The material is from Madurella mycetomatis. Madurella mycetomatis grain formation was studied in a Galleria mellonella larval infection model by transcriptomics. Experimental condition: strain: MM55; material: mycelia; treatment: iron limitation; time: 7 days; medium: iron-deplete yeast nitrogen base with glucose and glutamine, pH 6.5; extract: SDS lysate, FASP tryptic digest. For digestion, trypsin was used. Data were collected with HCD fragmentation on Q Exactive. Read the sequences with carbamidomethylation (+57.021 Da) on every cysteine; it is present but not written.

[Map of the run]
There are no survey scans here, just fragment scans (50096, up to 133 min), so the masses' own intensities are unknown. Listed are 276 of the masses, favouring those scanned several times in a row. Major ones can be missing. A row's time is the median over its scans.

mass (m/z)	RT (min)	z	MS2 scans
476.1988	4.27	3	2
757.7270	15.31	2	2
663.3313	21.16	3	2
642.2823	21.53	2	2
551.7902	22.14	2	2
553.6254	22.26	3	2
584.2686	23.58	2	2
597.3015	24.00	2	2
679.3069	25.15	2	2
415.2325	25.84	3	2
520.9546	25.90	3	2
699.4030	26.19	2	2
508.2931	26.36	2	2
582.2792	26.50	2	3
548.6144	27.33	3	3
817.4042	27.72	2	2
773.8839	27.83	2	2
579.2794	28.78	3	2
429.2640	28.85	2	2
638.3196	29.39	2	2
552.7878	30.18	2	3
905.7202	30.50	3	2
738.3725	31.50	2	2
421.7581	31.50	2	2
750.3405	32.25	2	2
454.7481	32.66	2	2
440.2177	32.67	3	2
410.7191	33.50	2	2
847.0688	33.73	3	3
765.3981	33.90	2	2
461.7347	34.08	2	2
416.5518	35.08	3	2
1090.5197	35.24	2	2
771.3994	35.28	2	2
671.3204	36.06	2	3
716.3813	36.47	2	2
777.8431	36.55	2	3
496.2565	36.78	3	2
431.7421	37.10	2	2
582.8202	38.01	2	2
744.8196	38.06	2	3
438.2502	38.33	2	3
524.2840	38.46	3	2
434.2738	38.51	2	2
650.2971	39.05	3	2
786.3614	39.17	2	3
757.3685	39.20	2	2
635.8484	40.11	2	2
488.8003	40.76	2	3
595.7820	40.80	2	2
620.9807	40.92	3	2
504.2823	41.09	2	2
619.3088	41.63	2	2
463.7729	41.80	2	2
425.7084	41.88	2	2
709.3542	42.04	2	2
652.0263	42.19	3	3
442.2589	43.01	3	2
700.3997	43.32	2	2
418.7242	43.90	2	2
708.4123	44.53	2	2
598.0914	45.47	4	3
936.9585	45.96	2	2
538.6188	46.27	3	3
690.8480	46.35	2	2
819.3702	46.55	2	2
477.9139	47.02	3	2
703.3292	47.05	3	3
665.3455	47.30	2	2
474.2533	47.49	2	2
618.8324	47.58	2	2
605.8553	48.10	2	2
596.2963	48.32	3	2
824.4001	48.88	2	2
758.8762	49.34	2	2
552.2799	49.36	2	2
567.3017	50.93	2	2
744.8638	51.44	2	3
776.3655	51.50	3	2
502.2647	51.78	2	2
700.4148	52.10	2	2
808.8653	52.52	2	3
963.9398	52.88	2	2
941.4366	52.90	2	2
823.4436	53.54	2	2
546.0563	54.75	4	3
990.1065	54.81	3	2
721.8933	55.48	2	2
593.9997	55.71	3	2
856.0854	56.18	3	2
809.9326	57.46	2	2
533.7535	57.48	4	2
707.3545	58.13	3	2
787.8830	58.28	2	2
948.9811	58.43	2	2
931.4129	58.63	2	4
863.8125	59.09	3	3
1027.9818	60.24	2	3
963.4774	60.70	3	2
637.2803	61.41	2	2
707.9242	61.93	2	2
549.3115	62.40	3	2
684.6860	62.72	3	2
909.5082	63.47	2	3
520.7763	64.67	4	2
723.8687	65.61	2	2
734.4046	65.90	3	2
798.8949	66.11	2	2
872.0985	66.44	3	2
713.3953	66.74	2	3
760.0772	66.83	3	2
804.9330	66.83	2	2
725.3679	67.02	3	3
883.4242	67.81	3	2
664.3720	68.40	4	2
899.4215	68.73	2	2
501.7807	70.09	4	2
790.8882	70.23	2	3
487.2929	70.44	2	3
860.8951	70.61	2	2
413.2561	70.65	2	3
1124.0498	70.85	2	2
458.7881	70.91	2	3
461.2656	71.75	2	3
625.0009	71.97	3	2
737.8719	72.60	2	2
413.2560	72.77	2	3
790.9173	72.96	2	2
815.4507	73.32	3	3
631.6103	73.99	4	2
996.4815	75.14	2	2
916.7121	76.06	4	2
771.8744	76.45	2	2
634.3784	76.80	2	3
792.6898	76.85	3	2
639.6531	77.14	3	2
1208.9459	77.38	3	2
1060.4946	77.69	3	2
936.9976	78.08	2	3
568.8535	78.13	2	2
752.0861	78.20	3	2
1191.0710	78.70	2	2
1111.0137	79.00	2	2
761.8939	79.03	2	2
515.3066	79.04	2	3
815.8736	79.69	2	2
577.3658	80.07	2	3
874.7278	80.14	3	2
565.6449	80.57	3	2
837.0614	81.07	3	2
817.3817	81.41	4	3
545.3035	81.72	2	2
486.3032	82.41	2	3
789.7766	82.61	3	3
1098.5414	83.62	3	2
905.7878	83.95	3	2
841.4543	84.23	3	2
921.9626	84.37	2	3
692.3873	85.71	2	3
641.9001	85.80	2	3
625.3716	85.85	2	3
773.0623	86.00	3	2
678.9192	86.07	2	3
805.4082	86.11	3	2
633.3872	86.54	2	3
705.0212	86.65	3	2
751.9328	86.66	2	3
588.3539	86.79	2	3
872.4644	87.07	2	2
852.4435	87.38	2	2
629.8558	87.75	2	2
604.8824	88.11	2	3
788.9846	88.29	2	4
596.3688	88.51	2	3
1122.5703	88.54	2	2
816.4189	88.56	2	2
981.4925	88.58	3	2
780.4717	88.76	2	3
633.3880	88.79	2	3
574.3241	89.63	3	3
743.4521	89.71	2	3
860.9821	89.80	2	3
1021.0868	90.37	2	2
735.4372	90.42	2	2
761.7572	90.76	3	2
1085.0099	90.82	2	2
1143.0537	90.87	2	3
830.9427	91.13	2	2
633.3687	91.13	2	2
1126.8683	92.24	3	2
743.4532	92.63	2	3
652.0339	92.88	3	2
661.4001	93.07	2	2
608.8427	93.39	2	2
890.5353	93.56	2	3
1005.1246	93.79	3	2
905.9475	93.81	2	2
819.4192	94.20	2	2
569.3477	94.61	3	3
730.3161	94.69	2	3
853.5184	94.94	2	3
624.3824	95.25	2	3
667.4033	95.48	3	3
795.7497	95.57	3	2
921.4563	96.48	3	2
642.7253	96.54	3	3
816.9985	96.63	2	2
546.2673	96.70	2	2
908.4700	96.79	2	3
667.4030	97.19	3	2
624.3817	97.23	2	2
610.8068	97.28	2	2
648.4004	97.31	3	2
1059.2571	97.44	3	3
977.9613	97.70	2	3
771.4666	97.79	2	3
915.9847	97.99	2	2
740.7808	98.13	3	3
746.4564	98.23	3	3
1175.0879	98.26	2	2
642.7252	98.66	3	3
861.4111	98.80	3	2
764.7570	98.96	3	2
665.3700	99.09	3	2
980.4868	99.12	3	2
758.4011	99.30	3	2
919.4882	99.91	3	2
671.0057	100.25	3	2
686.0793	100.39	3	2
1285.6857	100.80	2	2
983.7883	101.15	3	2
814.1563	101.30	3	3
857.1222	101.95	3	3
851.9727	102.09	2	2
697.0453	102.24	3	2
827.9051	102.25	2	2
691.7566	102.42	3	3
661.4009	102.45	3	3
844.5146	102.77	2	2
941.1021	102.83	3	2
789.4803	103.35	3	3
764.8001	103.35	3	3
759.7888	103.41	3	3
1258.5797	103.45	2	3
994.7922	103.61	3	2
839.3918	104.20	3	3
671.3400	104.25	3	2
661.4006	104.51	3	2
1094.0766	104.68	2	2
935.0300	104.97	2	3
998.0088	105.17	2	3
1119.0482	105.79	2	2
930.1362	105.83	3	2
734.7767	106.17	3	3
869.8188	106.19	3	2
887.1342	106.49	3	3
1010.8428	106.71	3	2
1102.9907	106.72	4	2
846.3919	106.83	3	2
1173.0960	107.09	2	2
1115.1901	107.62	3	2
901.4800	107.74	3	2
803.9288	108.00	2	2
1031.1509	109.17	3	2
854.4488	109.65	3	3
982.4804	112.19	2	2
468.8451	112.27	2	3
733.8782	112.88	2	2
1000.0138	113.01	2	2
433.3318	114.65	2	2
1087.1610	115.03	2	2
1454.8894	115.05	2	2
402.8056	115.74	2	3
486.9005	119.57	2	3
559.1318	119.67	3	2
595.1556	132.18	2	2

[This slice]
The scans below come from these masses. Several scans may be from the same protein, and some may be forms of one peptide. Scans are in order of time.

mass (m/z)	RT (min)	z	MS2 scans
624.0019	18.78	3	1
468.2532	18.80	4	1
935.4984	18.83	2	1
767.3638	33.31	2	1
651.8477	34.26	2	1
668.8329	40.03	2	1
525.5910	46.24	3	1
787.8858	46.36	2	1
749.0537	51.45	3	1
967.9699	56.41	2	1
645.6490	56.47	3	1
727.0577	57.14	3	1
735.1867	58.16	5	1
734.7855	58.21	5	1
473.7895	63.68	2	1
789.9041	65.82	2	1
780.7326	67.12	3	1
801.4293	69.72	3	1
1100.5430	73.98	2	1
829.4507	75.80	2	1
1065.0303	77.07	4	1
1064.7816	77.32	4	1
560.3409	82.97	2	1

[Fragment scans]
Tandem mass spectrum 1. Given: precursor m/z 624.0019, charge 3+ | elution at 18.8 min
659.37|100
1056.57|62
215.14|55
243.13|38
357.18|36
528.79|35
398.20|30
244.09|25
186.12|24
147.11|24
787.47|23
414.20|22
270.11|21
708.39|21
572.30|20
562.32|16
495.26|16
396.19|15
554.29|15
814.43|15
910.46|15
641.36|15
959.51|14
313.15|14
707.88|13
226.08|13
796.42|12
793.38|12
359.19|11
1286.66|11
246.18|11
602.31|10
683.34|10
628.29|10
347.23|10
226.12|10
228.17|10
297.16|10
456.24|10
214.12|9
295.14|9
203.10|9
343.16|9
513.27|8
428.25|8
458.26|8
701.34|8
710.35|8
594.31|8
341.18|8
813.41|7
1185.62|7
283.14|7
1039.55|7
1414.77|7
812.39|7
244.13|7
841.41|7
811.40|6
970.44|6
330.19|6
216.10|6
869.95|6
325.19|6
Best candidate: IENVKTEPGDKPSQTVK
P(correct): 99%
From: Peptidyl-prolyl cis-trans isomerase (MMYC01_205749, A0A175W0I4)
Ion assignments:
659.37|100 (y6)
1056.57|62 (y10)
215.14|55 (a2)
243.13|38 (b2)
357.18|36 (b3)
528.79|35 (y10(2+))
398.20|30 (internal-PGDK)
244.09|25 (internal-EN)
186.12|24 (internal-NV-CO)
147.11|24 (y1)
787.47|23 (y7)
414.20|22 (internal-PSQT)
270.11|21 (internal-PGD)
708.39|21 (?)
572.30|20 (?)
562.32|16 (y5)
495.26|16 (internal-PGDKP)
396.19|15 (?)
554.29|15 (?)
814.43|15 (b7)
910.46|15 (?)
641.36|15 (y6-H2O)
959.51|14 (y9)
313.15|14 (internal-PSQ)
707.88|13 (y13(2+))
226.08|13 (internal-EN-H2O)
796.42|12 (b7-H2O)
793.38|12 (?)
359.19|11 (internal-KTE)
1286.66|11 (y12)
246.18|11 (y2)
602.31|10 (?)
683.34|10 (?)
628.29|10 (?)
347.23|10 (y3)
226.12|10 (?)
228.17|10 (y2-H2O)
297.16|10 (?)
456.24|10 (b4)
214.12|9 (internal-NV)
295.14|9 (internal-PSQ-H2O)
203.10|9 (?)
343.16|9 (internal-ENV)
513.27|8 (internal-PSQTV)
428.25|8 (a4)
458.26|8 (y4-NH3)
701.34|8 (?)
710.35|8 (?)
594.31|8 (?)
341.18|8 (internal-DKP)
813.41|7 (?)
1185.62|7 (y11)
283.14|7 (?)
1039.55|7 (y10-NH3)
1414.77|7 (y13)
812.39|7 (?)
244.13|7 (?)
841.41|7 (?)
811.40|6 (?)
970.44|6 (?)
330.19|6 (y6(2+))
216.10|6 (internal-SQ)
869.95|6 (y16-H2O(2+))
325.19|6 (?)

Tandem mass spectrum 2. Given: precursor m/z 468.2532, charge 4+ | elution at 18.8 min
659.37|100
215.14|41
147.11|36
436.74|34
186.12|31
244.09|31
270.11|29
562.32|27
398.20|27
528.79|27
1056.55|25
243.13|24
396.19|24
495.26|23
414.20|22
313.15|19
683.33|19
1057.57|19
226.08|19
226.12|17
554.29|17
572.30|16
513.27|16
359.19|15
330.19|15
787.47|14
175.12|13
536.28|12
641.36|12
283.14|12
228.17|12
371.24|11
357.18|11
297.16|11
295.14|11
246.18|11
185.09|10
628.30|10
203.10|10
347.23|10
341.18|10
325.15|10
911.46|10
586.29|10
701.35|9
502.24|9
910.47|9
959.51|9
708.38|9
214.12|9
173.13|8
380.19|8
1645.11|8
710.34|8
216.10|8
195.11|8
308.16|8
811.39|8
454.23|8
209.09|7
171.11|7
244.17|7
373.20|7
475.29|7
The same neutral mass as scan 1, at another charge and at about the same time. Shared peaks include scan 1's y2, y3, y5, y6, y6(2+), y7, y9 and y10(2+).
Best candidate: IENVKTEPGDKPSQTVK
P(correct): 99%
From: Peptidyl-prolyl cis-trans isomerase (MMYC01_205749, A0A175W0I4)
Ion assignments:
659.37|100 (y6)
215.14|41 (a2)
147.11|36 (y1)
436.74|34 (?)
186.12|31 (?)
244.09|31 (?)
270.11|29 (internal-PGD)
562.32|27 (y5)
398.20|27 (internal-PGDK)
528.79|27 (y10(2+))
1056.55|25 (?)
243.13|24 (b2)
396.19|24 (?)
495.26|23 (internal-PGDKP)
414.20|22 (internal-PSQT)
313.15|19 (internal-PSQ)
683.33|19 (?)
1057.57|19 (?)
226.08|19 (?)
226.12|17 (?)
554.29|17 (?)
572.30|16 (?)
513.27|16 (internal-PSQTV)
359.19|15 (internal-KTE)
330.19|15 (y6(2+))
787.47|14 (y7)
175.12|13 (?)
536.28|12 (?)
641.36|12 (y6-H2O)
283.14|12 (?)
228.17|12 (y2-H2O)
371.24|11 (?)
357.18|11 (b3)
297.16|11 (?)
295.14|11 (internal-PSQ-H2O)
246.18|11 (y2)
185.09|10 (?)
628.30|10 (?)
203.10|10 (?)
347.23|10 (y3)
341.18|10 (internal-DKP)
325.15|10 (?)
911.46|10 (?)
586.29|10 (?)
701.35|9 (?)
502.24|9 (?)
910.47|9 (?)
959.51|9 (y9)
708.38|9 (?)
214.12|9 (?)
173.13|8 (?)
380.19|8 (?)
1645.11|8 (?)
710.34|8 (?)
216.10|8 (?)
195.11|8 (?)
308.16|8 (?)
811.39|8 (?)
454.23|8 (?)
209.09|7 (?)
171.11|7 (?)
244.17|7 (?)
373.20|7 (?)
475.29|7 (y4)

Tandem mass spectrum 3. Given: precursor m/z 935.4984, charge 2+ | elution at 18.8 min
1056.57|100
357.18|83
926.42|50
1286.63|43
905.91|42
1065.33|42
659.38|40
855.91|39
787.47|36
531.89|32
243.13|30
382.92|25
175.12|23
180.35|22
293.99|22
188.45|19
Same neutral mass as scan 2, in a different charge state and at about the same time. The peaks in common include scan 2's b2, b3, y6 and y7.
Best candidate: IENVKTEPGDKPSQTVK
P(correct): 90%
From: Peptidyl-prolyl cis-trans isomerase (MMYC01_205749, A0A175W0I4)
Ion assignments:
1056.57|100 (y10)
357.18|83 (b3)
926.42|50 (?)
1286.63|43 (?)
905.91|42 (?)
1065.33|42 (?)
659.38|40 (y6)
855.91|39 (?)
787.47|36 (y7)
531.89|32 (?)
243.13|30 (b2)
382.92|25 (?)
175.12|23 (?)
180.35|22 (?)
293.99|22 (?)
188.45|19 (?)

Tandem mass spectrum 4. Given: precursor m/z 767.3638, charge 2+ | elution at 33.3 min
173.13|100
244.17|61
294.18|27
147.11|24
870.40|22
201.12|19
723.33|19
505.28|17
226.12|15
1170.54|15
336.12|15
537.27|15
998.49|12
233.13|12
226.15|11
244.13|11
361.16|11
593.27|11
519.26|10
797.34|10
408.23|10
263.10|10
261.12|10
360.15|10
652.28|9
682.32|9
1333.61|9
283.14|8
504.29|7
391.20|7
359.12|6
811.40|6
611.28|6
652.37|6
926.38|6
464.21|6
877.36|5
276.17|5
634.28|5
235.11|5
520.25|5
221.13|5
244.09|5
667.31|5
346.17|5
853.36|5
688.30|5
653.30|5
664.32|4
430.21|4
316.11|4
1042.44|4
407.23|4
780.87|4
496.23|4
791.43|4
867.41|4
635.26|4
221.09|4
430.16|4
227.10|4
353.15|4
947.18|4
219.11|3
Best candidate: SIYGDKFADENFK
P(correct): 99%
From: Peptidyl-prolyl cis-trans isomerase (MMYC01_205749, A0A175W0I4)
Ion assignments:
173.13|100 (a2)
244.17|61 (?)
294.18|27 (y2)
147.11|24 (y1)
870.40|22 (y7)
201.12|19 (b2)
723.33|19 (y6)
505.28|17 (?)
226.12|15 (?)
1170.54|15 (y10)
336.12|15 (internal-YGD)
537.27|15 (y4)
998.49|12 (y8)
233.13|12 (?)
226.15|11 (?)
244.13|11 (internal-DK)
361.16|11 (?)
593.27|11 (?)
519.26|10 (y4-H2O)
797.34|10 (?)
408.23|10 (y3)
263.10|10 (?)
261.12|10 (?)
360.15|10 (?)
652.28|9 (y5)
682.32|9 (?)
1333.61|9 (y11)
283.14|8 (?)
504.29|7 (?)
391.20|7 (y3-NH3)
359.12|6 (internal-DEN)
811.40|6 (b7)
611.28|6 (?)
652.37|6 (?)
926.38|6 (?)
464.21|6 (internal-YGDK)
877.36|5 (?)
276.17|5 (y2-H2O)
634.28|5 (y5-H2O)
235.11|5 (?)
520.25|5 (?)
221.13|5 (?)
244.09|5 (internal-EN)
667.31|5 (y11(2+))
346.17|5 (b3-H2O)
853.36|5 (y7-NH3)
688.30|5 (?)
653.30|5 (?)
664.32|4 (?)
430.21|4 (?)
316.11|4 (internal-ADE)
1042.44|4 (?)
407.23|4 (?)
780.87|4 (?)
496.23|4 (?)
791.43|4 (?)
867.41|4 (?)
635.26|4 (y5-NH3)
221.09|4 (internal-YG)
430.16|4 (internal-ADEN)
227.10|4 (?)
353.15|4 (?)
947.18|4 (?)
219.11|3 (internal-FA)

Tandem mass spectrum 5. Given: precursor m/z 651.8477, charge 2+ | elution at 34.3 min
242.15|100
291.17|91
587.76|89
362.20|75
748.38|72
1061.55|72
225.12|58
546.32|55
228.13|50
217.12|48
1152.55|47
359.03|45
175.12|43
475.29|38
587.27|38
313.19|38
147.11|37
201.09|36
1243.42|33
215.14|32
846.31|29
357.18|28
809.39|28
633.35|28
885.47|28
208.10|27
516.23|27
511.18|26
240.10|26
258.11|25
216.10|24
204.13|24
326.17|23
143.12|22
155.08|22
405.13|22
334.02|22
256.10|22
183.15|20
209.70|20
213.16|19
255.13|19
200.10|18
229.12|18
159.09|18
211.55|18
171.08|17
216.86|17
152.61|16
Best candidate: LQAEIDSAIASGK
P(correct): 99%
From: Cytochrome P450 monooxygenase ABA1 (MMYC01_208715, A0A175VTK3)
Ion assignments:
242.15|100 (b2)
291.17|91 (y3)
587.76|89 (?)
362.20|75 (y4)
748.38|72 (y8)
1061.55|72 (y11)
225.12|58 (b2-NH3)
546.32|55 (?)
228.13|50 (?)
217.12|48 (?)
1152.55|47 (?)
359.03|45 (?)
175.12|43 (?)
475.29|38 (y5)
587.27|38 (?)
313.19|38 (b3)
147.11|37 (y1)
201.09|36 (?)
1243.42|33 (?)
215.14|32 (?)
846.31|29 (?)
357.18|28 (?)
809.39|28 (?)
633.35|28 (y7)
885.47|28 (?)
208.10|27 (?)
516.23|27 (?)
511.18|26 (?)
240.10|26 (?)
258.11|25 (?)
216.10|24 (?)
204.13|24 (y2)
326.17|23 (?)
143.12|22 (?)
155.08|22 (?)
405.13|22 (?)
334.02|22 (?)
256.10|22 (?)
183.15|20 (?)
209.70|20 (?)
213.16|19 (?)
255.13|19 (?)
200.10|18 (?)
229.12|18 (?)
159.09|18 (?)
211.55|18 (?)
171.08|17 (?)
216.86|17 (?)
152.61|16 (?)

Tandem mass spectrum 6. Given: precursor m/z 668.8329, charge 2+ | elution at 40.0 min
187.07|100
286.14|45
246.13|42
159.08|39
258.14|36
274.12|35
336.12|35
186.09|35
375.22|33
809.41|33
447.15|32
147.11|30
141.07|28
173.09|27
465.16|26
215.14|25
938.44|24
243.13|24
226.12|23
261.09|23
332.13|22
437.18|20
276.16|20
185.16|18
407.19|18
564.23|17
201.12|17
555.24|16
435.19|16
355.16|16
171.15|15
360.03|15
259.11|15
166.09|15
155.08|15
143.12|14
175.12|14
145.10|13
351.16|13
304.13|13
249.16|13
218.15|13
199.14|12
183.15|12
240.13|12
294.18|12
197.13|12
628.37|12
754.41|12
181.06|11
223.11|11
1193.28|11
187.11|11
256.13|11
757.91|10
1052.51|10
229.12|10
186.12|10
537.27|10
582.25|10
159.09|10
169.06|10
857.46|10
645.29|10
Best candidate: GEVLEGYDVVEK
P(correct): 99%
From: Peptidyl-prolyl cis-trans isomerase (MMYC01_205749, A0A175W0I4)
Ion assignments:
187.07|100 (b2)
286.14|45 (b3)
246.13|42 (?)
159.08|39 (a2)
258.14|36 (a3)
274.12|35 (?)
336.12|35 (internal-GYD)
186.09|35 (?)
375.22|33 (y3)
809.41|33 (y7)
447.15|32 (?)
147.11|30 (y1)
141.07|28 (?)
173.09|27 (?)
465.16|26 (internal-EGYD)
215.14|25 (?)
938.44|24 (y8)
243.13|24 (?)
226.12|23 (?)
261.09|23 (?)
332.13|22 (?)
437.18|20 (?)
276.16|20 (y2)
185.16|18 (?)
407.19|18 (?)
564.23|17 (?)
201.12|17 (?)
555.24|16 (?)
435.19|16 (internal-GYDV)
355.16|16 (?)
171.15|15 (?)
360.03|15 (?)
259.11|15 (?)
166.09|15 (?)
155.08|15 (?)
143.12|14 (?)
175.12|14 (?)
145.10|13 (?)
351.16|13 (?)
304.13|13 (?)
249.16|13 (?)
218.15|13 (?)
199.14|12 (?)
183.15|12 (?)
240.13|12 (?)
294.18|12 (?)
197.13|12 (?)
628.37|12 (?)
754.41|12 (?)
181.06|11 (?)
223.11|11 (?)
1193.28|11 (?)
187.11|11 (?)
256.13|11 (?)
757.91|10 (?)
1052.51|10 (?)
229.12|10 (?)
186.12|10 (?)
537.27|10 (?)
582.25|10 (?)
159.09|10 (?)
169.06|10 (b2-H2O)
857.46|10 (?)
645.29|10 (?)

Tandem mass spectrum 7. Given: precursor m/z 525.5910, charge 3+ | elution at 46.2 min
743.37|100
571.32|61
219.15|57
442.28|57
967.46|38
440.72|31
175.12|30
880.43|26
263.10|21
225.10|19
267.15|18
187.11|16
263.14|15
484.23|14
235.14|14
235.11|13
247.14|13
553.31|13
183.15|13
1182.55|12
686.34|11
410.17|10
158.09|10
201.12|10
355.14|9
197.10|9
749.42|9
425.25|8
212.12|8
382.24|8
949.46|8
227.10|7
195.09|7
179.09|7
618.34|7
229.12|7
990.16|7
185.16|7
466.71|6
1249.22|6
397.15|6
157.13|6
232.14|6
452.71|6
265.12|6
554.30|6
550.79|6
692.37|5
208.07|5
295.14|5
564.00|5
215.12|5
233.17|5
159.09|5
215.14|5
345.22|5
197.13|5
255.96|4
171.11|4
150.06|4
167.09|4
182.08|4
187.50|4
Best candidate: VFFDVSHGDEPLGR
P(correct): 99%
From: Peptidyl-prolyl cis-trans isomerase (MMYC01_205749, A0A175W0I4)
Ion assignments:
743.37|100 (y7)
571.32|61 (y5)
219.15|57 (a2)
442.28|57 (y4)
967.46|38 (y9)
440.72|31 (y8(2+))
175.12|30 (y1)
880.43|26 (y8)
263.10|21 (internal-FD)
225.10|19 (internal-SH)
267.15|18 (internal-FF-CO)
187.11|16 (internal-VS)
263.14|15 (?)
484.23|14 (y9(2+))
235.14|14 (?)
235.11|13 (internal-FD-CO)
247.14|13 (b2)
553.31|13 (y5-H2O)
183.15|13 (?)
1182.55|12 (?)
686.34|11 (y6)
410.17|10 (internal-FFD)
158.09|10 (y1-NH3)
201.12|10 (?)
355.14|9 (?)
197.10|9 (internal-SH-CO)
749.42|9 (?)
425.25|8 (y4-NH3)
212.12|8 (?)
382.24|8 (?)
949.46|8 (?)
227.10|7 (internal-EP)
195.09|7 (internal-HG)
179.09|7 (?)
618.34|7 (?)
229.12|7 (?)
990.16|7 (?)
185.16|7 (?)
466.71|6 (?)
1249.22|6 (?)
397.15|6 (internal-SHGD)
157.13|6 (?)
232.14|6 (y2)
452.71|6 (?)
265.12|6 (?)
554.30|6 (?)
550.79|6 (?)
692.37|5 (?)
208.07|5 (?)
295.14|5 (internal-FF)
564.00|5 (?)
215.12|5 (y2-NH3)
233.17|5 (?)
159.09|5 (?)
215.14|5 (?)
345.22|5 (?)
197.13|5 (?)
255.96|4 (?)
171.11|4 (internal-LG)
150.06|4 (?)
167.09|4 (internal-HG-CO)
182.08|4 (?)
187.50|4 (?)

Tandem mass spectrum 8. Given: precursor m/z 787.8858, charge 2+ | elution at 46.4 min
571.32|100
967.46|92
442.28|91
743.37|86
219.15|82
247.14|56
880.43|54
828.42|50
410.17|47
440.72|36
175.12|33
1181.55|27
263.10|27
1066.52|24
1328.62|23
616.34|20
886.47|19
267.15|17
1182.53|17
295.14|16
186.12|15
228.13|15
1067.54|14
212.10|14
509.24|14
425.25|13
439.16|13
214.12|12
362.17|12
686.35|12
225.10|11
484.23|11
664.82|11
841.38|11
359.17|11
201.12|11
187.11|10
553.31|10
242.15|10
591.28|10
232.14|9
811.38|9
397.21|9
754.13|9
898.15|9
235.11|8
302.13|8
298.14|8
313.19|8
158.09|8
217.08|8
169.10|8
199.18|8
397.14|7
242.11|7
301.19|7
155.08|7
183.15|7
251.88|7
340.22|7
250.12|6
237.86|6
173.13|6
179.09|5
The same neutral mass as scan 7, in a different charge state and at about the same time. Shared peaks include scan 7's y4, y5, y6, y7, y8, y8(2+), y9 and y9(2+).
Best candidate: VFFDVSHGDEPLGR
P(correct): 99%
From: Peptidyl-prolyl cis-trans isomerase (MMYC01_205749, A0A175W0I4)
Ion assignments:
571.32|100 (y5)
967.46|92 (y9)
442.28|91 (y4)
743.37|86 (y7)
219.15|82 (a2)
247.14|56 (b2)
880.43|54 (y8)
828.42|50 (?)
410.17|47 (internal-FFD)
440.72|36 (y8(2+))
175.12|33 (y1)
1181.55|27 (y11)
263.10|27 (internal-FD)
1066.52|24 (y10)
1328.62|23 (y12)
616.34|20 (?)
886.47|19 (?)
267.15|17 (internal-FF-CO)
1182.53|17 (?)
295.14|16 (internal-FF)
186.12|15 (?)
228.13|15 (?)
1067.54|14 (?)
212.10|14 (?)
509.24|14 (b4)
425.25|13 (y4-NH3)
439.16|13 (internal-HGDE)
214.12|12 (?)
362.17|12 (internal-FDV)
686.35|12 (y6)
225.10|11 (internal-SH)
484.23|11 (y9(2+))
664.82|11 (y12(2+))
841.38|11 (?)
359.17|11 (?)
201.12|11 (?)
187.11|10 (internal-VS)
553.31|10 (y5-H2O)
242.15|10 (?)
591.28|10 (y11(2+))
232.14|9 (y2)
811.38|9 (?)
397.21|9 (internal-EPLG)
754.13|9 (?)
898.15|9 (?)
235.11|8 (internal-FD-CO)
302.13|8 (internal-DVS)
298.14|8 (?)
313.19|8 (?)
158.09|8 (y1-NH3)
217.08|8 (?)
169.10|8 (internal-VS-H2O)
199.18|8 (?)
397.14|7 (internal-SHGD)
242.11|7 (?)
301.19|7 (?)
155.08|7 (?)
183.15|7 (?)
251.88|7 (?)
340.22|7 (?)
250.12|6 (?)
237.86|6 (?)
173.13|6 (?)
179.09|5 (?)

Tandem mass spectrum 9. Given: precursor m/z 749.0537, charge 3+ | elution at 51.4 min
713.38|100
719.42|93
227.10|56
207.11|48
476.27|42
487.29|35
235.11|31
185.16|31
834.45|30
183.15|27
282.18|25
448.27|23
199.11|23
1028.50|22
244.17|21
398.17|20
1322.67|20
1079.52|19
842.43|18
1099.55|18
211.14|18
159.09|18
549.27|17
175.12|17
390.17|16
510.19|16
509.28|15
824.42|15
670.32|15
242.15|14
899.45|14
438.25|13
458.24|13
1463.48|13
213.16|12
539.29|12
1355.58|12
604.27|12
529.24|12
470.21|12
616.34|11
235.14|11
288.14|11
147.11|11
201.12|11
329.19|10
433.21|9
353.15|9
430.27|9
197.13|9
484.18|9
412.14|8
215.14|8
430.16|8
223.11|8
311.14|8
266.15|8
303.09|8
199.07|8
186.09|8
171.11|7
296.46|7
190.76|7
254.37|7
Best candidate: VIQGDEPLAPEYVDPLAGHPK
P(correct): 90%
From: PhoD-like phosphatase domain-containing protein (MMYC01_200326, A0A175WHT3)
Ion assignments:
713.38|100 (?)
719.42|93 (y7)
227.10|56 (?)
207.11|48 (?)
476.27|42 (?)
487.29|35 (?)
235.11|31 (?)
185.16|31 (a2)
834.45|30 (y8)
183.15|27 (?)
282.18|25 (internal-PLA)
448.27|23 (?)
199.11|23 (?)
1028.50|22 (?)
244.17|21 (y2)
398.17|20 (?)
1322.67|20 (y12)
1079.52|19 (?)
842.43|18 (?)
1099.55|18 (?)
211.14|18 (?)
159.09|18 (?)
549.27|17 (?)
175.12|17 (?)
390.17|16 (internal-PEY)
510.19|16 (?)
509.28|15 (y5)
824.42|15 (?)
670.32|15 (?)
242.15|14 (internal-LAG)
899.45|14 (?)
438.25|13 (y4)
458.24|13 (?)
1463.48|13 (?)
213.16|12 (b2)
539.29|12 (?)
1355.58|12 (?)
604.27|12 (?)
529.24|12 (?)
470.21|12 (?)
616.34|11 (?)
235.14|11 (?)
288.14|11 (?)
147.11|11 (y1)
201.12|11 (?)
329.19|10 (?)
433.21|9 (?)
353.15|9 (?)
430.27|9 (?)
197.13|9 (?)
484.18|9 (?)
412.14|8 (?)
215.14|8 (?)
430.16|8 (internal-QGDE)
223.11|8 (?)
311.14|8 (?)
266.15|8 (?)
303.09|8 (?)
199.07|8 (?)
186.09|8 (?)
171.11|7 (?)
296.46|7 (?)
190.76|7 (?)
254.37|7 (?)

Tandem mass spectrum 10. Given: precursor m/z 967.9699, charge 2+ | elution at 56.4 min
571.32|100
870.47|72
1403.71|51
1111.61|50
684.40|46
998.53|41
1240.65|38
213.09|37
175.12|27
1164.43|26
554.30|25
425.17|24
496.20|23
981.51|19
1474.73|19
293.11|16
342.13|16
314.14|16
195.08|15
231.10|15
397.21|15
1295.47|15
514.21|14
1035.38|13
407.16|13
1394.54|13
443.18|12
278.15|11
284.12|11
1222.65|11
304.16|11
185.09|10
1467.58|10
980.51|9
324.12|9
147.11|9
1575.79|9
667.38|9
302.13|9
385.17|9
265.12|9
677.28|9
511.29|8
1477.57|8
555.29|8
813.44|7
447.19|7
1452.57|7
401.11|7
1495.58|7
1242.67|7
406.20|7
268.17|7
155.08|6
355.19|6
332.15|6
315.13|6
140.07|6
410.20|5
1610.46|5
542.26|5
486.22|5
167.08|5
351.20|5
Best candidate: ETETAYELQGELPGIER
P(correct): 99%
From: 30 kDa heat shock protein (MMYC01_208588, A0A175VV99)
Ion assignments:
571.32|100 (y5)
870.47|72 (y8)
1403.71|51 (y12)
1111.61|50 (y10)
684.40|46 (y6)
998.53|41 (y9)
1240.65|38 (y11)
213.09|37 (b2-H2O)
175.12|27 (y1)
1164.43|26 (?)
554.30|25 (y5-NH3)
425.17|24 (?)
496.20|23 (?)
981.51|19 (?)
1474.73|19 (?)
293.11|16 (internal-YE)
342.13|16 (b3-H2O)
314.14|16 (?)
195.08|15 (?)
231.10|15 (b2)
397.21|15 (internal-GELP)
1295.47|15 (?)
514.21|14 (b5-H2O)
1035.38|13 (?)
407.16|13 (?)
1394.54|13 (?)
443.18|12 (b4-H2O)
278.15|11 (?)
284.12|11 (internal-ETA-H2O)
1222.65|11 (y11-H2O)
304.16|11 (y2)
185.09|10 (?)
1467.58|10 (?)
980.51|9 (y9-H2O)
324.12|9 (?)
147.11|9 (?)
1575.79|9 (y14)
667.38|9 (y6-NH3)
302.13|9 (internal-ETA)
385.17|9 (?)
265.12|9 (internal-YE-CO)
677.28|9 (b6-H2O)
511.29|8 (?)
1477.57|8 (?)
555.29|8 (?)
813.44|7 (y7)
447.19|7 (?)
1452.57|7 (?)
401.11|7 (?)
1495.58|7 (?)
1242.67|7 (?)
406.20|7 (internal-YEL)
268.17|7 (internal-LPG)
155.08|6 (internal-PG)
355.19|6 (?)
332.15|6 (a3)
315.13|6 (?)
140.07|6 (?)
410.20|5 (?)
1610.46|5 (?)
542.26|5 (?)
486.22|5 (?)
167.08|5 (?)
351.20|5 (?)

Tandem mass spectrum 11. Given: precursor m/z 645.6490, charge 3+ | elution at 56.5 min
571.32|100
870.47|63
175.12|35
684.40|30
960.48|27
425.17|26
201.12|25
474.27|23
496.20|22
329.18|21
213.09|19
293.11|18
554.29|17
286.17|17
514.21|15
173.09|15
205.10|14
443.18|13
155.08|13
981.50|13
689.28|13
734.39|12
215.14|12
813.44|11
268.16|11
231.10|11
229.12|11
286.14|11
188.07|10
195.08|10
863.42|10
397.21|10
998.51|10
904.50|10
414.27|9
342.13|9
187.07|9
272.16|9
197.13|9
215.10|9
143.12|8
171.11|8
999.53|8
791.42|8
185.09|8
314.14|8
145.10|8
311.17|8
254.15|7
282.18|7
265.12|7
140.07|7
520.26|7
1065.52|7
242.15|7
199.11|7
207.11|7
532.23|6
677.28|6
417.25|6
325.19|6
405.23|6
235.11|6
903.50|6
Same neutral mass as scan 10, in a different charge state and at about the same time. Recurring here: that scan's b2, y1, y5, y6, y7 and y8.
Best candidate: ETETAYELQGELPGIER
P(correct): 99%
From: 30 kDa heat shock protein (MMYC01_208588, A0A175VV99)
Ion assignments:
571.32|100 (y5)
870.47|63 (y8)
175.12|35 (y1)
684.40|30 (y6)
960.48|27 (?)
425.17|26 (?)
201.12|25 (?)
474.27|23 (y4)
496.20|22 (?)
329.18|21 (?)
213.09|19 (b2-H2O)
293.11|18 (internal-YE)
554.29|17 (y5-NH3)
286.17|17 (y5(2+))
514.21|15 (b5-H2O)
173.09|15 (internal-TA)
205.10|14 (?)
443.18|13 (b4-H2O)
155.08|13 (internal-PG)
981.50|13 (y9-NH3)
689.28|13 (?)
734.39|12 (?)
215.14|12 (?)
813.44|11 (y7)
268.16|11 (internal-LPG)
231.10|11 (b2)
229.12|11 (?)
286.14|11 (?)
188.07|10 (?)
195.08|10 (?)
863.42|10 (?)
397.21|10 (internal-GELP)
998.51|10 (?)
904.50|10 (?)
414.27|9 (?)
342.13|9 (b3-H2O)
187.07|9 (internal-GE)
272.16|9 (?)
197.13|9 (?)
215.10|9 (?)
143.12|8 (internal-GI-CO)
171.11|8 (internal-GI)
999.53|8 (?)
791.42|8 (?)
185.09|8 (?)
314.14|8 (?)
145.10|8 (internal-TA-CO)
311.17|8 (?)
254.15|7 (?)
282.18|7 (?)
265.12|7 (internal-YE-CO)
140.07|7 (?)
520.26|7 (?)
1065.52|7 (?)
242.15|7 (internal-LQ)
199.11|7 (?)
207.11|7 (internal-AY-CO)
532.23|6 (b5)
677.28|6 (b6-H2O)
417.25|6 (y3)
325.19|6 (?)
405.23|6 (?)
235.11|6 (internal-AY)
903.50|6 (?)

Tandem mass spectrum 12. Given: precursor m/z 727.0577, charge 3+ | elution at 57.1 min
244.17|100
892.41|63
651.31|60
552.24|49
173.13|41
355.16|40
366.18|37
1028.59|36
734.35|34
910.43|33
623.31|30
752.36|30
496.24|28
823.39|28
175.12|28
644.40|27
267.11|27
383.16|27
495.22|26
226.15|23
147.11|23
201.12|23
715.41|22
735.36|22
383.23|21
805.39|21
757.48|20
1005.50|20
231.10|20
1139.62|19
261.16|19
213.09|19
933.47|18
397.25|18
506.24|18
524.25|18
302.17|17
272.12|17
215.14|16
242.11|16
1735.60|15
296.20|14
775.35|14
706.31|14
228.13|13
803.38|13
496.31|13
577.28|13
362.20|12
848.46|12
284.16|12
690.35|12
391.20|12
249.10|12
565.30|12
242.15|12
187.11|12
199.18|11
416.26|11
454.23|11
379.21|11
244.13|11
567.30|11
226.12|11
Best candidate: VEHEGVTASLQN(deam)GVLSITVPK
P(correct): 90%
From: 30 kDa heat shock protein (MMYC01_208588, A0A175VV99)
Ion assignments:
244.17|100 (y2)
892.41|63 (b9-H2O)
651.31|60 (b6)
552.24|49 (b5)
173.13|41 (?)
355.16|40 (?)
366.18|37 (b3)
1028.59|36 (y10)
734.35|34 (b7-H2O)
910.43|33 (b9)
623.31|30 (a6)
752.36|30 (b7)
496.24|28 (?)
823.39|28 (b8)
175.12|28 (?)
644.40|27 (y6)
267.11|27 (internal-EH)
383.16|27 (?)
495.22|26 (b4)
226.15|23 (y2-H2O)
147.11|23 (y1)
201.12|23 (a2)
715.41|22 (?)
735.36|22 (?)
383.23|21 (?)
805.39|21 (b8-H2O)
757.48|20 (y7)
1005.50|20 (b10-H2O)
231.10|20 (?)
1139.62|19 (y11-NH3)
261.16|19 (?)
213.09|19 (?)
933.47|18 (?)
397.25|18 (?)
506.24|18 (?)
524.25|18 (?)
302.17|17 (internal-SIT)
272.12|17 (internal-N(deam)GV)
215.14|16 (internal-IT)
242.11|16 (?)
1735.60|15 (?)
296.20|14 (?)
775.35|14 (?)
706.31|14 (?)
228.13|13 (?)
803.38|13 (?)
496.31|13 (?)
577.28|13 (?)
362.20|12 (?)
848.46|12 (?)
284.16|12 (internal-SIT-H2O)
690.35|12 (?)
391.20|12 (?)
249.10|12 (internal-EH-H2O)
565.30|12 (?)
242.15|12 (internal-LQ)
187.11|12 (?)
199.18|11 (?)
416.26|11 (?)
454.23|11 (?)
379.21|11 (?)
244.13|11 (?)
567.30|11 (?)
226.12|11 (?)

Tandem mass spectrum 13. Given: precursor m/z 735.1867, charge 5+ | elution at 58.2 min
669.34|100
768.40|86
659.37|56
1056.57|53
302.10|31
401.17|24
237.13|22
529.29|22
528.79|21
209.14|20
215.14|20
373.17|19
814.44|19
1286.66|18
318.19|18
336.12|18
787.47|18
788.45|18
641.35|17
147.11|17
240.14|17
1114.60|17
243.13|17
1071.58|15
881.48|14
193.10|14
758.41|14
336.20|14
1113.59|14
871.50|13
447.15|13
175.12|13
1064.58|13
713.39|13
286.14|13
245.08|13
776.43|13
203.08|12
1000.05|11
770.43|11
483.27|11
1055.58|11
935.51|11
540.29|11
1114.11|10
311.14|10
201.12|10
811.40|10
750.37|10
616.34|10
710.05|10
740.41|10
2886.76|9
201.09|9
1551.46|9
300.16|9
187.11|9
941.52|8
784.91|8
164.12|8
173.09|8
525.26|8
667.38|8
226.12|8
Best candidate: HVVFGEVLEGYDVVEKIENVKTEPGDKPSQTVK selected as M+2
P(correct): 90%
From: Peptidyl-prolyl cis-trans isomerase (MMYC01_205749, A0A175W0I4)
Ion assignments:
669.34|100 (b6)
768.40|86 (b7)
659.37|56 (y6)
1056.57|53 (y10)
302.10|31 (?)
401.17|24 (?)
237.13|22 (b2)
529.29|22 (y10(2+)+i)
528.79|21 (y10(2+))
209.14|20 (a2)
215.14|20 (internal-LE-CO)
373.17|19 (?)
814.44|19 (y15(2+))
1286.66|18 (y12)
318.19|18 (b3-H2O)
336.12|18 (internal-GYD)
787.47|18 (y7)
788.45|18 (?)
641.35|17 (?)
147.11|17 (y1)
240.14|17 (?)
1114.60|17 (?)
243.13|17 (internal-LE)
1071.58|15 (?)
881.48|14 (b8)
193.10|14 (?)
758.41|14 (?)
336.20|14 (b3)
1113.59|14 (y20(2+))
871.50|13 (?)
447.15|13 (?)
175.12|13 (?)
1064.58|13 (?)
713.39|13 (?)
286.14|13 (internal-GEV)
245.08|13 (?)
776.43|13 (?)
203.08|12 (?)
1000.05|11 (?)
770.43|11 (?)
483.27|11 (b4)
1055.58|11 (?)
935.51|11 (?)
540.29|11 (b5)
1114.11|10 (?)
311.14|10 (?)
201.12|10 (internal-TV)
811.40|10 (?)
750.37|10 (?)
616.34|10 (?)
710.05|10 (?)
740.41|10 (a7)
2886.76|9 (?)
201.09|9 (?)
1551.46|9 (?)
300.16|9 (internal-LEG)
187.11|9 (?)
941.52|8 (y9-H2O)
784.91|8 (?)
164.12|8 (?)
173.09|8 (?)
525.26|8 (?)
667.38|8 (?)
226.12|8 (?)

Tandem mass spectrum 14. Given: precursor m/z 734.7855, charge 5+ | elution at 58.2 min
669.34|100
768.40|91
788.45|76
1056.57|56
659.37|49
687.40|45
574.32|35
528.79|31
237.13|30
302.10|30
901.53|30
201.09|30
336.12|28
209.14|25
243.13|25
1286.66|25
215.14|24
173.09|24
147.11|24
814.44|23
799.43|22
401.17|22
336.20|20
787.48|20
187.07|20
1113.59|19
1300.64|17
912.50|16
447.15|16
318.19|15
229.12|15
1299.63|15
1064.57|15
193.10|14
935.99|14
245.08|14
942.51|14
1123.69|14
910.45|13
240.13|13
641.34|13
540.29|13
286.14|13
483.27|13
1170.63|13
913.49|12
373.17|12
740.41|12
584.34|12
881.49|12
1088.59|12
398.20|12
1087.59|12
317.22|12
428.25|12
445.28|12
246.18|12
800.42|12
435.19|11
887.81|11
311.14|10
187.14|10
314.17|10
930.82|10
Compared with scan 1, the neutral mass is about 1799.91 Da heavier. The peaks in common include that scan's y1, y2, y6, y10, y10(2+) and y12.
Best candidate: HVVFGEVLEGYDVVEKIENVKTEPGDKPSQTVK
P(correct): 90%
From: Peptidyl-prolyl cis-trans isomerase (MMYC01_205749, A0A175W0I4)
Ion assignments:
669.34|100 (b6)
768.40|91 (b7)
788.45|76 (?)
1056.57|56 (y10)
659.37|49 (y6)
687.40|45 (?)
574.32|35 (?)
528.79|31 (y10(2+))
237.13|30 (b2)
302.10|30 (?)
901.53|30 (?)
201.09|30 (?)
336.12|28 (internal-GYD)
209.14|25 (a2)
243.13|25 (internal-LE)
1286.66|25 (y12)
215.14|24 (internal-LE-CO)
173.09|24 (?)
147.11|24 (y1)
814.44|23 (y15(2+))
799.43|22 (?)
401.17|22 (?)
336.20|20 (b3)
787.48|20 (?)
187.07|20 (internal-GE)
1113.59|19 (y20(2+))
1300.64|17 (?)
912.50|16 (?)
447.15|16 (?)
318.19|15 (b3-H2O)
229.12|15 (internal-EV)
1299.63|15 (?)
1064.57|15 (?)
193.10|14 (?)
935.99|14 (?)
245.08|14 (?)
942.51|14 (?)
1123.69|14 (?)
910.45|13 (?)
240.13|13 (?)
641.34|13 (a6)
540.29|13 (b5)
286.14|13 (internal-GEV)
483.27|13 (b4)
1170.63|13 (?)
913.49|12 (?)
373.17|12 (?)
740.41|12 (a7)
584.34|12 (?)
881.49|12 (b8)
1088.59|12 (?)
398.20|12 (internal-PGDK)
1087.59|12 (?)
317.22|12 (?)
428.25|12 (?)
445.28|12 (?)
246.18|12 (y2)
800.42|12 (?)
435.19|11 (internal-GYDV)
887.81|11 (?)
311.14|10 (?)
187.14|10 (?)
314.17|10 (?)
930.82|10 (?)
Probable second peptide in the scan: AELEKLDLGGSGELTLEQAVK (3+, m/z 734.06): b2 201.09, b3 314.17, y3 317.22, y4 445.28, y5 574.32, y6 687.40, y7 788.45, y8 901.53, b8 912.50, y10 1087.59

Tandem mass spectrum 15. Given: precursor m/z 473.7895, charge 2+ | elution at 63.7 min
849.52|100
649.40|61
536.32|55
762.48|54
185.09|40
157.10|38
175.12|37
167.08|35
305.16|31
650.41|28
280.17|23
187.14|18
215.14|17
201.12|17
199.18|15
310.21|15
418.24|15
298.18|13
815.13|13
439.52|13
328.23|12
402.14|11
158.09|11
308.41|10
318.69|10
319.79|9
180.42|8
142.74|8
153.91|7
Best candidate: PSLITLFR
P(correct): 99%
From: 30 kDa heat shock protein (MMYC01_208588, A0A175VV99)
Ion assignments:
849.52|100 (y7)
649.40|61 (y5)
536.32|55 (y4)
762.48|54 (y6)
185.09|40 (b2)
157.10|38 (a2)
175.12|37 (y1)
167.08|35 (b2-H2O)
305.16|31 (y2-NH3)
650.41|28 (?)
280.17|23 (b3-H2O)
187.14|18 (internal-IT-CO)
215.14|17 (internal-IT)
201.12|17 (internal-SL)
199.18|15 (?)
310.21|15 (internal-LIT-H2O)
418.24|15 (y3-NH3)
298.18|13 (b3)
815.13|13 (?)
439.52|13 (?)
328.23|12 (internal-LIT)
402.14|11 (?)
158.09|11 (y1-NH3)
308.41|10 (?)
318.69|10 (?)
319.79|9 (?)
180.42|8 (?)
142.74|8 (?)
153.91|7 (?)

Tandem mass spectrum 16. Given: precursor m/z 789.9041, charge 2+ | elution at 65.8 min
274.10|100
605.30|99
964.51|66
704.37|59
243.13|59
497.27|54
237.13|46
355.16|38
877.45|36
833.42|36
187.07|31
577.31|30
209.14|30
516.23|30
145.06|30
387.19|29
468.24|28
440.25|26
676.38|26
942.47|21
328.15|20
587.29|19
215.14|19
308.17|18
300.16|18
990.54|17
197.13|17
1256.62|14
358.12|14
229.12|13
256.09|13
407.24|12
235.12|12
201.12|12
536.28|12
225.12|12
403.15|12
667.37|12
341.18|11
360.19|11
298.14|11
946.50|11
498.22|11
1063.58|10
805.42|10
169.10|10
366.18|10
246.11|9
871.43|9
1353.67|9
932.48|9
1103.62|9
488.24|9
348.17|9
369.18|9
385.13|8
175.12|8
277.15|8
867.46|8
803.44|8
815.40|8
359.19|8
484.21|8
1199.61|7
Best candidate: SGELEVPAEGIHVEL
P(correct): 99%
From: Peptidyl-prolyl cis-trans isomerase (MMYC01_205749, A0A175W0I4)
Ion assignments:
274.10|100 (b3)
605.30|99 (internal-PAEGIH)
964.51|66 (y9)
704.37|59 (?)
243.13|59 (y2-H2O)
497.27|54 (y4)
237.13|46 (?)
355.16|38 (internal-PAEG)
877.45|36 (?)
833.42|36 (?)
187.07|31 (?)
577.31|30 (?)
209.14|30 (?)
516.23|30 (b5)
145.06|30 (b2)
387.19|29 (b4)
468.24|28 (internal-PAEGI)
440.25|26 (?)
676.38|26 (?)
942.47|21 (?)
328.15|20 (?)
587.29|19 (?)
215.14|19 (?)
308.17|18 (internal-GIH)
300.16|18 (internal-GEL)
990.54|17 (?)
197.13|17 (?)
1256.62|14 (?)
358.12|14 (?)
229.12|13 (?)
256.09|13 (b3-H2O)
407.24|12 (internal-GIHV)
235.12|12 (?)
201.12|12 (?)
536.28|12 (?)
225.12|12 (?)
403.15|12 (?)
667.37|12 (y6)
341.18|11 (?)
360.19|11 (?)
298.14|11 (internal-PAE)
946.50|11 (y9-H2O)
498.22|11 (b5-H2O)
1063.58|10 (y10)
805.42|10 (?)
169.10|10 (?)
366.18|10 (internal-HVE)
246.11|9 (a3)
871.43|9 (?)
1353.67|9 (?)
932.48|9 (?)
1103.62|9 (?)
488.24|9 (a5)
348.17|9 (internal-HVE-H2O)
369.18|9 (b4-H2O)
385.13|8 (?)
175.12|8 (?)
277.15|8 (?)
867.46|8 (y8)
803.44|8 (?)
815.40|8 (?)
359.19|8 (a4)
484.21|8 (?)
1199.61|7 (?)

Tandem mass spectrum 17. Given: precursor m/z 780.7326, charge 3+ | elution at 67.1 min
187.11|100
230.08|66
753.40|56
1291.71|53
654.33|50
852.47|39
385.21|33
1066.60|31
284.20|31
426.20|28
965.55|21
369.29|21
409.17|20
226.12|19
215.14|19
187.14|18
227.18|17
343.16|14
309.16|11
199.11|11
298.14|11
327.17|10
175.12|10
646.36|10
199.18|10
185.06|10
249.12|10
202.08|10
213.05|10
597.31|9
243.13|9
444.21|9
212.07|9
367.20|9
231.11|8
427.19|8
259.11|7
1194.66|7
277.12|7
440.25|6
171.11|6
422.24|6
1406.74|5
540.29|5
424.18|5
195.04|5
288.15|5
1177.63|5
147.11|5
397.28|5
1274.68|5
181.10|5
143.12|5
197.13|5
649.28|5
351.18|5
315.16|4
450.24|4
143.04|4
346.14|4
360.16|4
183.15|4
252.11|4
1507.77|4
Best candidate: DNLTIEFTDPQTLVVGGHVER
P(correct): 99%
From: 30 kDa heat shock protein (MMYC01_208588, A0A175VV99)
Ion assignments:
187.11|100 (?)
230.08|66 (b2)
753.40|56 (y7)
1291.71|53 (y12)
654.33|50 (y6)
852.47|39 (y8)
385.21|33 (?)
1066.60|31 (y10)
284.20|31 (?)
426.20|28 (b4-H2O)
965.55|21 (y9)
369.29|21 (?)
409.17|20 (?)
226.12|19 (internal-PQ)
215.14|19 (internal-LT)
187.14|18 (internal-LT-CO)
227.18|17 (?)
343.16|14 (b3)
309.16|11 (internal-PQT-H2O)
199.11|11 (?)
298.14|11 (?)
327.17|10 (internal-PQT)
175.12|10 (y1)
646.36|10 (y12(2+))
199.18|10 (?)
185.06|10 (?)
249.12|10 (internal-FT)
202.08|10 (a2)
213.05|10 (b2-NH3)
597.31|9 (y5)
243.13|9 (internal-IE)
444.21|9 (b4)
212.07|9 (b2-H2O)
367.20|9 (?)
231.11|8 (internal-FT-H2O)
427.19|8 (?)
259.11|7 (internal-EF-H2O)
1194.66|7 (y11)
277.12|7 (internal-EF)
440.25|6 (internal-PQTL)
171.11|6 (?)
422.24|6 (?)
1406.74|5 (y13)
540.29|5 (y4)
424.18|5 (?)
195.04|5 (?)
288.15|5 (?)
1177.63|5 (y11-NH3)
147.11|5 (?)
397.28|5 (?)
1274.68|5 (y12-NH3)
181.10|5 (?)
143.12|5 (?)
197.13|5 (internal-LT-H2O)
649.28|5 (?)
351.18|5 (internal-VGGH)
315.16|4 (a3)
450.24|4 (?)
143.04|4 (?)
346.14|4 (?)
360.16|4 (?)
183.15|4 (?)
252.11|4 (internal-GGH)
1507.77|4 (?)

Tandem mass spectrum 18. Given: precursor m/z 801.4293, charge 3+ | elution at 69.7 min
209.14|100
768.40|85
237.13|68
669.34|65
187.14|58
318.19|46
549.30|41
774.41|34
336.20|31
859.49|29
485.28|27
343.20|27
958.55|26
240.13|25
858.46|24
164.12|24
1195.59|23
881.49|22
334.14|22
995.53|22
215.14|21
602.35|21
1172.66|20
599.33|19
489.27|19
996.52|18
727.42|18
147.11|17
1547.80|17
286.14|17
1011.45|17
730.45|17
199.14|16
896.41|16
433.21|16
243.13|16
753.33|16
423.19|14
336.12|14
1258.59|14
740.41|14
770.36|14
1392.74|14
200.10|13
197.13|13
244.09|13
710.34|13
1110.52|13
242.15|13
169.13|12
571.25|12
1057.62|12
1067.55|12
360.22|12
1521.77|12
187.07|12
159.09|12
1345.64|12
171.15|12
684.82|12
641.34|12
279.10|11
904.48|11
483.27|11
Compared with scan 14, the neutral mass is about 1267.63 Da lighter. The peaks in common include that scan's b2, b3, b4, b6, b7, b8 and y1.
Best candidate: HVVFGEVLEGYDVVEKIENVK
P(correct): 90%
From: Peptidyl-prolyl cis-trans isomerase (MMYC01_205749, A0A175W0I4)
Ion assignments:
209.14|100 (a2)
768.40|85 (b7)
237.13|68 (b2)
669.34|65 (b6)
187.14|58 (?)
318.19|46 (b3-H2O)
549.30|41 (?)
774.41|34 (?)
336.20|31 (b3)
859.49|29 (y7)
485.28|27 (?)
343.20|27 (y3-NH3)
958.55|26 (y8)
240.13|25 (?)
858.46|24 (y15-H2O(2+))
164.12|24 (?)
1195.59|23 (?)
881.49|22 (b8)
334.14|22 (internal-FGE)
995.53|22 (?)
215.14|21 (internal-LE-CO)
602.35|21 (y5)
1172.66|20 (y10)
599.33|19 (?)
489.27|19 (y4)
996.52|18 (?)
727.42|18 (?)
147.11|17 (y1)
1547.80|17 (?)
286.14|17 (internal-GEV)
1011.45|17 (?)
730.45|17 (y6)
199.14|16 (internal-VV)
896.41|16 (?)
433.21|16 (internal-VFGE)
243.13|16 (internal-LE)
753.33|16 (?)
423.19|14 (?)
336.12|14 (internal-GYD)
1258.59|14 (?)
740.41|14 (a7)
770.36|14 (?)
1392.74|14 (y12)
200.10|13 (?)
197.13|13 (?)
244.09|13 (internal-EN)
710.34|13 (?)
1110.52|13 (?)
242.15|13 (?)
169.13|12 (?)
571.25|12 (?)
1057.62|12 (y9)
1067.55|12 (b10)
360.22|12 (y3)
1521.77|12 (y13)
187.07|12 (internal-GE)
159.09|12 (?)
1345.64|12 (b12)
171.15|12 (internal-VV-CO)
684.82|12 (?)
641.34|12 (a6)
279.10|11 (internal-YD)
904.48|11 (?)
483.27|11 (b4)

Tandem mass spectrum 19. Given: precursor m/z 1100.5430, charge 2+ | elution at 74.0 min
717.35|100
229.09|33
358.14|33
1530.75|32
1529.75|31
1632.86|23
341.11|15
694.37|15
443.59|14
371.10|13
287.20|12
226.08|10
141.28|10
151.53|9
Best candidate: NNEIVTPGELITSDPQWMR
P(correct): 60%
From: Exosome complex component rrp4 (MMYC01_201475, A0A175VWI4), if the peptide is right
Ion assignments:
717.35|100 (y5)
229.09|33 (b2)
358.14|33 (b3)
1530.75|32 (y13+i)
1529.75|31 (y13)
1632.86|23 (?)
341.11|15 (b3-NH3)
694.37|15 (?)
443.59|14 (?)
371.10|13 (?)
287.20|12 (?)
226.08|10 (?)
141.28|10 (?)
151.53|9 (?)

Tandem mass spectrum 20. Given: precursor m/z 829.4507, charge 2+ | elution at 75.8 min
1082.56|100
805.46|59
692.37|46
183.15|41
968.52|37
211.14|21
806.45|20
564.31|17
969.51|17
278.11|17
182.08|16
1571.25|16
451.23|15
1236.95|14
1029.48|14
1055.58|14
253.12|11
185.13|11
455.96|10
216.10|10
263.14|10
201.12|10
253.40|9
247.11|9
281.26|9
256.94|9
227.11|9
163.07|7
Best candidate: not identified

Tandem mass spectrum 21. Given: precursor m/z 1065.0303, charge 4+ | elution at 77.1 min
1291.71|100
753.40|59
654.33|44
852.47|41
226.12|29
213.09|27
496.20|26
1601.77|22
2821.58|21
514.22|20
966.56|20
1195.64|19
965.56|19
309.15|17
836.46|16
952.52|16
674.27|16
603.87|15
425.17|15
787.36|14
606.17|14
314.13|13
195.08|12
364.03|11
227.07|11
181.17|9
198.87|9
Best candidate: ETETAYELQGELPGIERDNLTIEFTDPQTLVVGGHVER selected as M+1
P(correct): 55%
From: 30 kDa heat shock protein (MMYC01_208588, A0A175VV99), if the peptide is right
Ion assignments:
1291.71|100 (y12)
753.40|59 (y7)
654.33|44 (y6)
852.47|41 (y8)
226.12|29 (internal-PQ)
213.09|27 (b2-H2O)
496.20|26 (?)
1601.77|22 (?)
2821.58|21 (?)
514.22|20 (b5-H2O)
966.56|20 (y9+i)
1195.64|19 (?)
965.56|19 (y9)
309.15|17 (?)
836.46|16 (?)
952.52|16 (?)
674.27|16 (?)
603.87|15 (?)
425.17|15 (?)
787.36|14 (?)
606.17|14 (?)
314.13|13 (internal-TDP)
195.08|12 (?)
364.03|11 (?)
227.07|11 (?)
181.17|9 (?)
198.87|9 (?)

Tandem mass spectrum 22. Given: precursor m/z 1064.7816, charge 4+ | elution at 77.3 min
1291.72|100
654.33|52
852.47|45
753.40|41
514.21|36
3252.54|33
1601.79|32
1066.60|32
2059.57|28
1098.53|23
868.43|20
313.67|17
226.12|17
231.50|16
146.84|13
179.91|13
Compared with scan 17, the neutral mass is about 1915.92 Da heavier. Shared peaks include scan 17's y6, y7, y8, y10 and y12.
Best candidate: ETETAYELQGELPGIERDNLTIEFTDPQTLVVGGHVER
P(correct): 60%
From: 30 kDa heat shock protein (MMYC01_208588, A0A175VV99), if the peptide is right
Ion assignments:
1291.72|100 (y12)
654.33|52 (y6)
852.47|45 (y8)
753.40|41 (y7)
514.21|36 (b5-H2O)
3252.54|33 (?)
1601.79|32 (?)
1066.60|32 (y10)
2059.57|28 (?)
1098.53|23 (?)
868.43|20 (?)
313.67|17 (?)
226.12|17 (internal-PQ)
231.50|16 (?)
146.84|13 (?)
179.91|13 (?)

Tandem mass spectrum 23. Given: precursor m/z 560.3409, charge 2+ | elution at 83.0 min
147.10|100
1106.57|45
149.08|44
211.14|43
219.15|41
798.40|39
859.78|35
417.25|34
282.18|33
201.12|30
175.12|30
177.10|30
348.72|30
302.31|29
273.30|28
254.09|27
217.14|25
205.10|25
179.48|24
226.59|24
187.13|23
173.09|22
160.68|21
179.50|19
Best candidate: no confident match

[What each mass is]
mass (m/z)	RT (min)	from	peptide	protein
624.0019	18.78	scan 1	IENVKTEPGDKPSQTVK	Peptidyl-prolyl cis-trans isomerase (A0A175W0I4)
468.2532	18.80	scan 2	IENVKTEPGDKPSQTVK	Peptidyl-prolyl cis-trans isomerase (A0A175W0I4)
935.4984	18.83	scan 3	IENVKTEPGDKPSQTVK	Peptidyl-prolyl cis-trans isomerase (A0A175W0I4)
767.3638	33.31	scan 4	SIYGDKFADENFK	Peptidyl-prolyl cis-trans isomerase (A0A175W0I4)
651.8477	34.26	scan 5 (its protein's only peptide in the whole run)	LQAEIDSAIASGK	Cytochrome P450 monooxygenase ABA1 (A0A175VTK3) (rests on one peptide)
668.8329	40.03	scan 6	GEVLEGYDVVEK	Peptidyl-prolyl cis-trans isomerase (A0A175W0I4)
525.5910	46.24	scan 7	VFFDVSHGDEPLGR	Peptidyl-prolyl cis-trans isomerase (A0A175W0I4)
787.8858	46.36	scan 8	VFFDVSHGDEPLGR	Peptidyl-prolyl cis-trans isomerase (A0A175W0I4)
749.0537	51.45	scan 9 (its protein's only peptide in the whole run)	VIQGDEPLAPEYVDPLAGHPK	PhoD-like phosphatase domain-containing protein (A0A175WHT3) (rests on one peptide)
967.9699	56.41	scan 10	ETETAYELQGELPGIER	30 kDa heat shock protein (A0A175VV99)
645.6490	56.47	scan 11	ETETAYELQGELPGIER	30 kDa heat shock protein (A0A175VV99)
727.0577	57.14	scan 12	VEHEGVTASLQN(deam)GVLSITVPK	30 kDa heat shock protein (A0A175VV99)
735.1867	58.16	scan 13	HVVFGEVLEGYDVVEKIENVKTEPGDKPSQTVK selected as M+2	Peptidyl-prolyl cis-trans isomerase (A0A175W0I4)
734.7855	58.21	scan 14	HVVFGEVLEGYDVVEKIENVKTEPGDKPSQTVK	Peptidyl-prolyl cis-trans isomerase (A0A175W0I4)
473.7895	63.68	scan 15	PSLITLFR	30 kDa heat shock protein (A0A175VV99)
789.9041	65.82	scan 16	SGELEVPAEGIHVEL	Peptidyl-prolyl cis-trans isomerase (A0A175W0I4)
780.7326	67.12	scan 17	DNLTIEFTDPQTLVVGGHVER	30 kDa heat shock protein (A0A175VV99)
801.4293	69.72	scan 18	HVVFGEVLEGYDVVEKIENVK	Peptidyl-prolyl cis-trans isomerase (A0A175W0I4)
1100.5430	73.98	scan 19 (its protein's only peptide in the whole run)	NNEIVTPGELITSDPQWMR (uncertain)	Exosome complex component rrp4 (A0A175VWI4), if the peptide is right (rests on one peptide)
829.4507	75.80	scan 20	no label	-
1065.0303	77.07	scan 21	ETETAYELQGELPGIERDNLTIEFTDPQTLVVGGHVER selected as M+1 (uncertain)	30 kDa heat shock protein (A0A175VV99), if the peptide is right
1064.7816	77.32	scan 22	ETETAYELQGELPGIERDNLTIEFTDPQTLVVGGHVER (uncertain)	30 kDa heat shock protein (A0A175VV99), if the peptide is right
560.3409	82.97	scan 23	no label	-

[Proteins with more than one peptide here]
- Scans 1, 2, 3, 4, 6, 7, 8, 13, 14, 16 and 18: 7 peptides of Peptidyl-prolyl cis-trans isomerase (MMYC01_205749, A0A175W0I4). These scans cover residues 38-51, 109-121, 158-190 and 194-208 of its 208 residues.
- Scans 10, 11, 12, 15 and 17: 4 peptides of 30 kDa heat shock protein (MMYC01_208588, A0A175VV99). These scans cover residues 18-25, 70-107 and 227-247 of its 259 residues. Scans 21 and 22 may belong here too.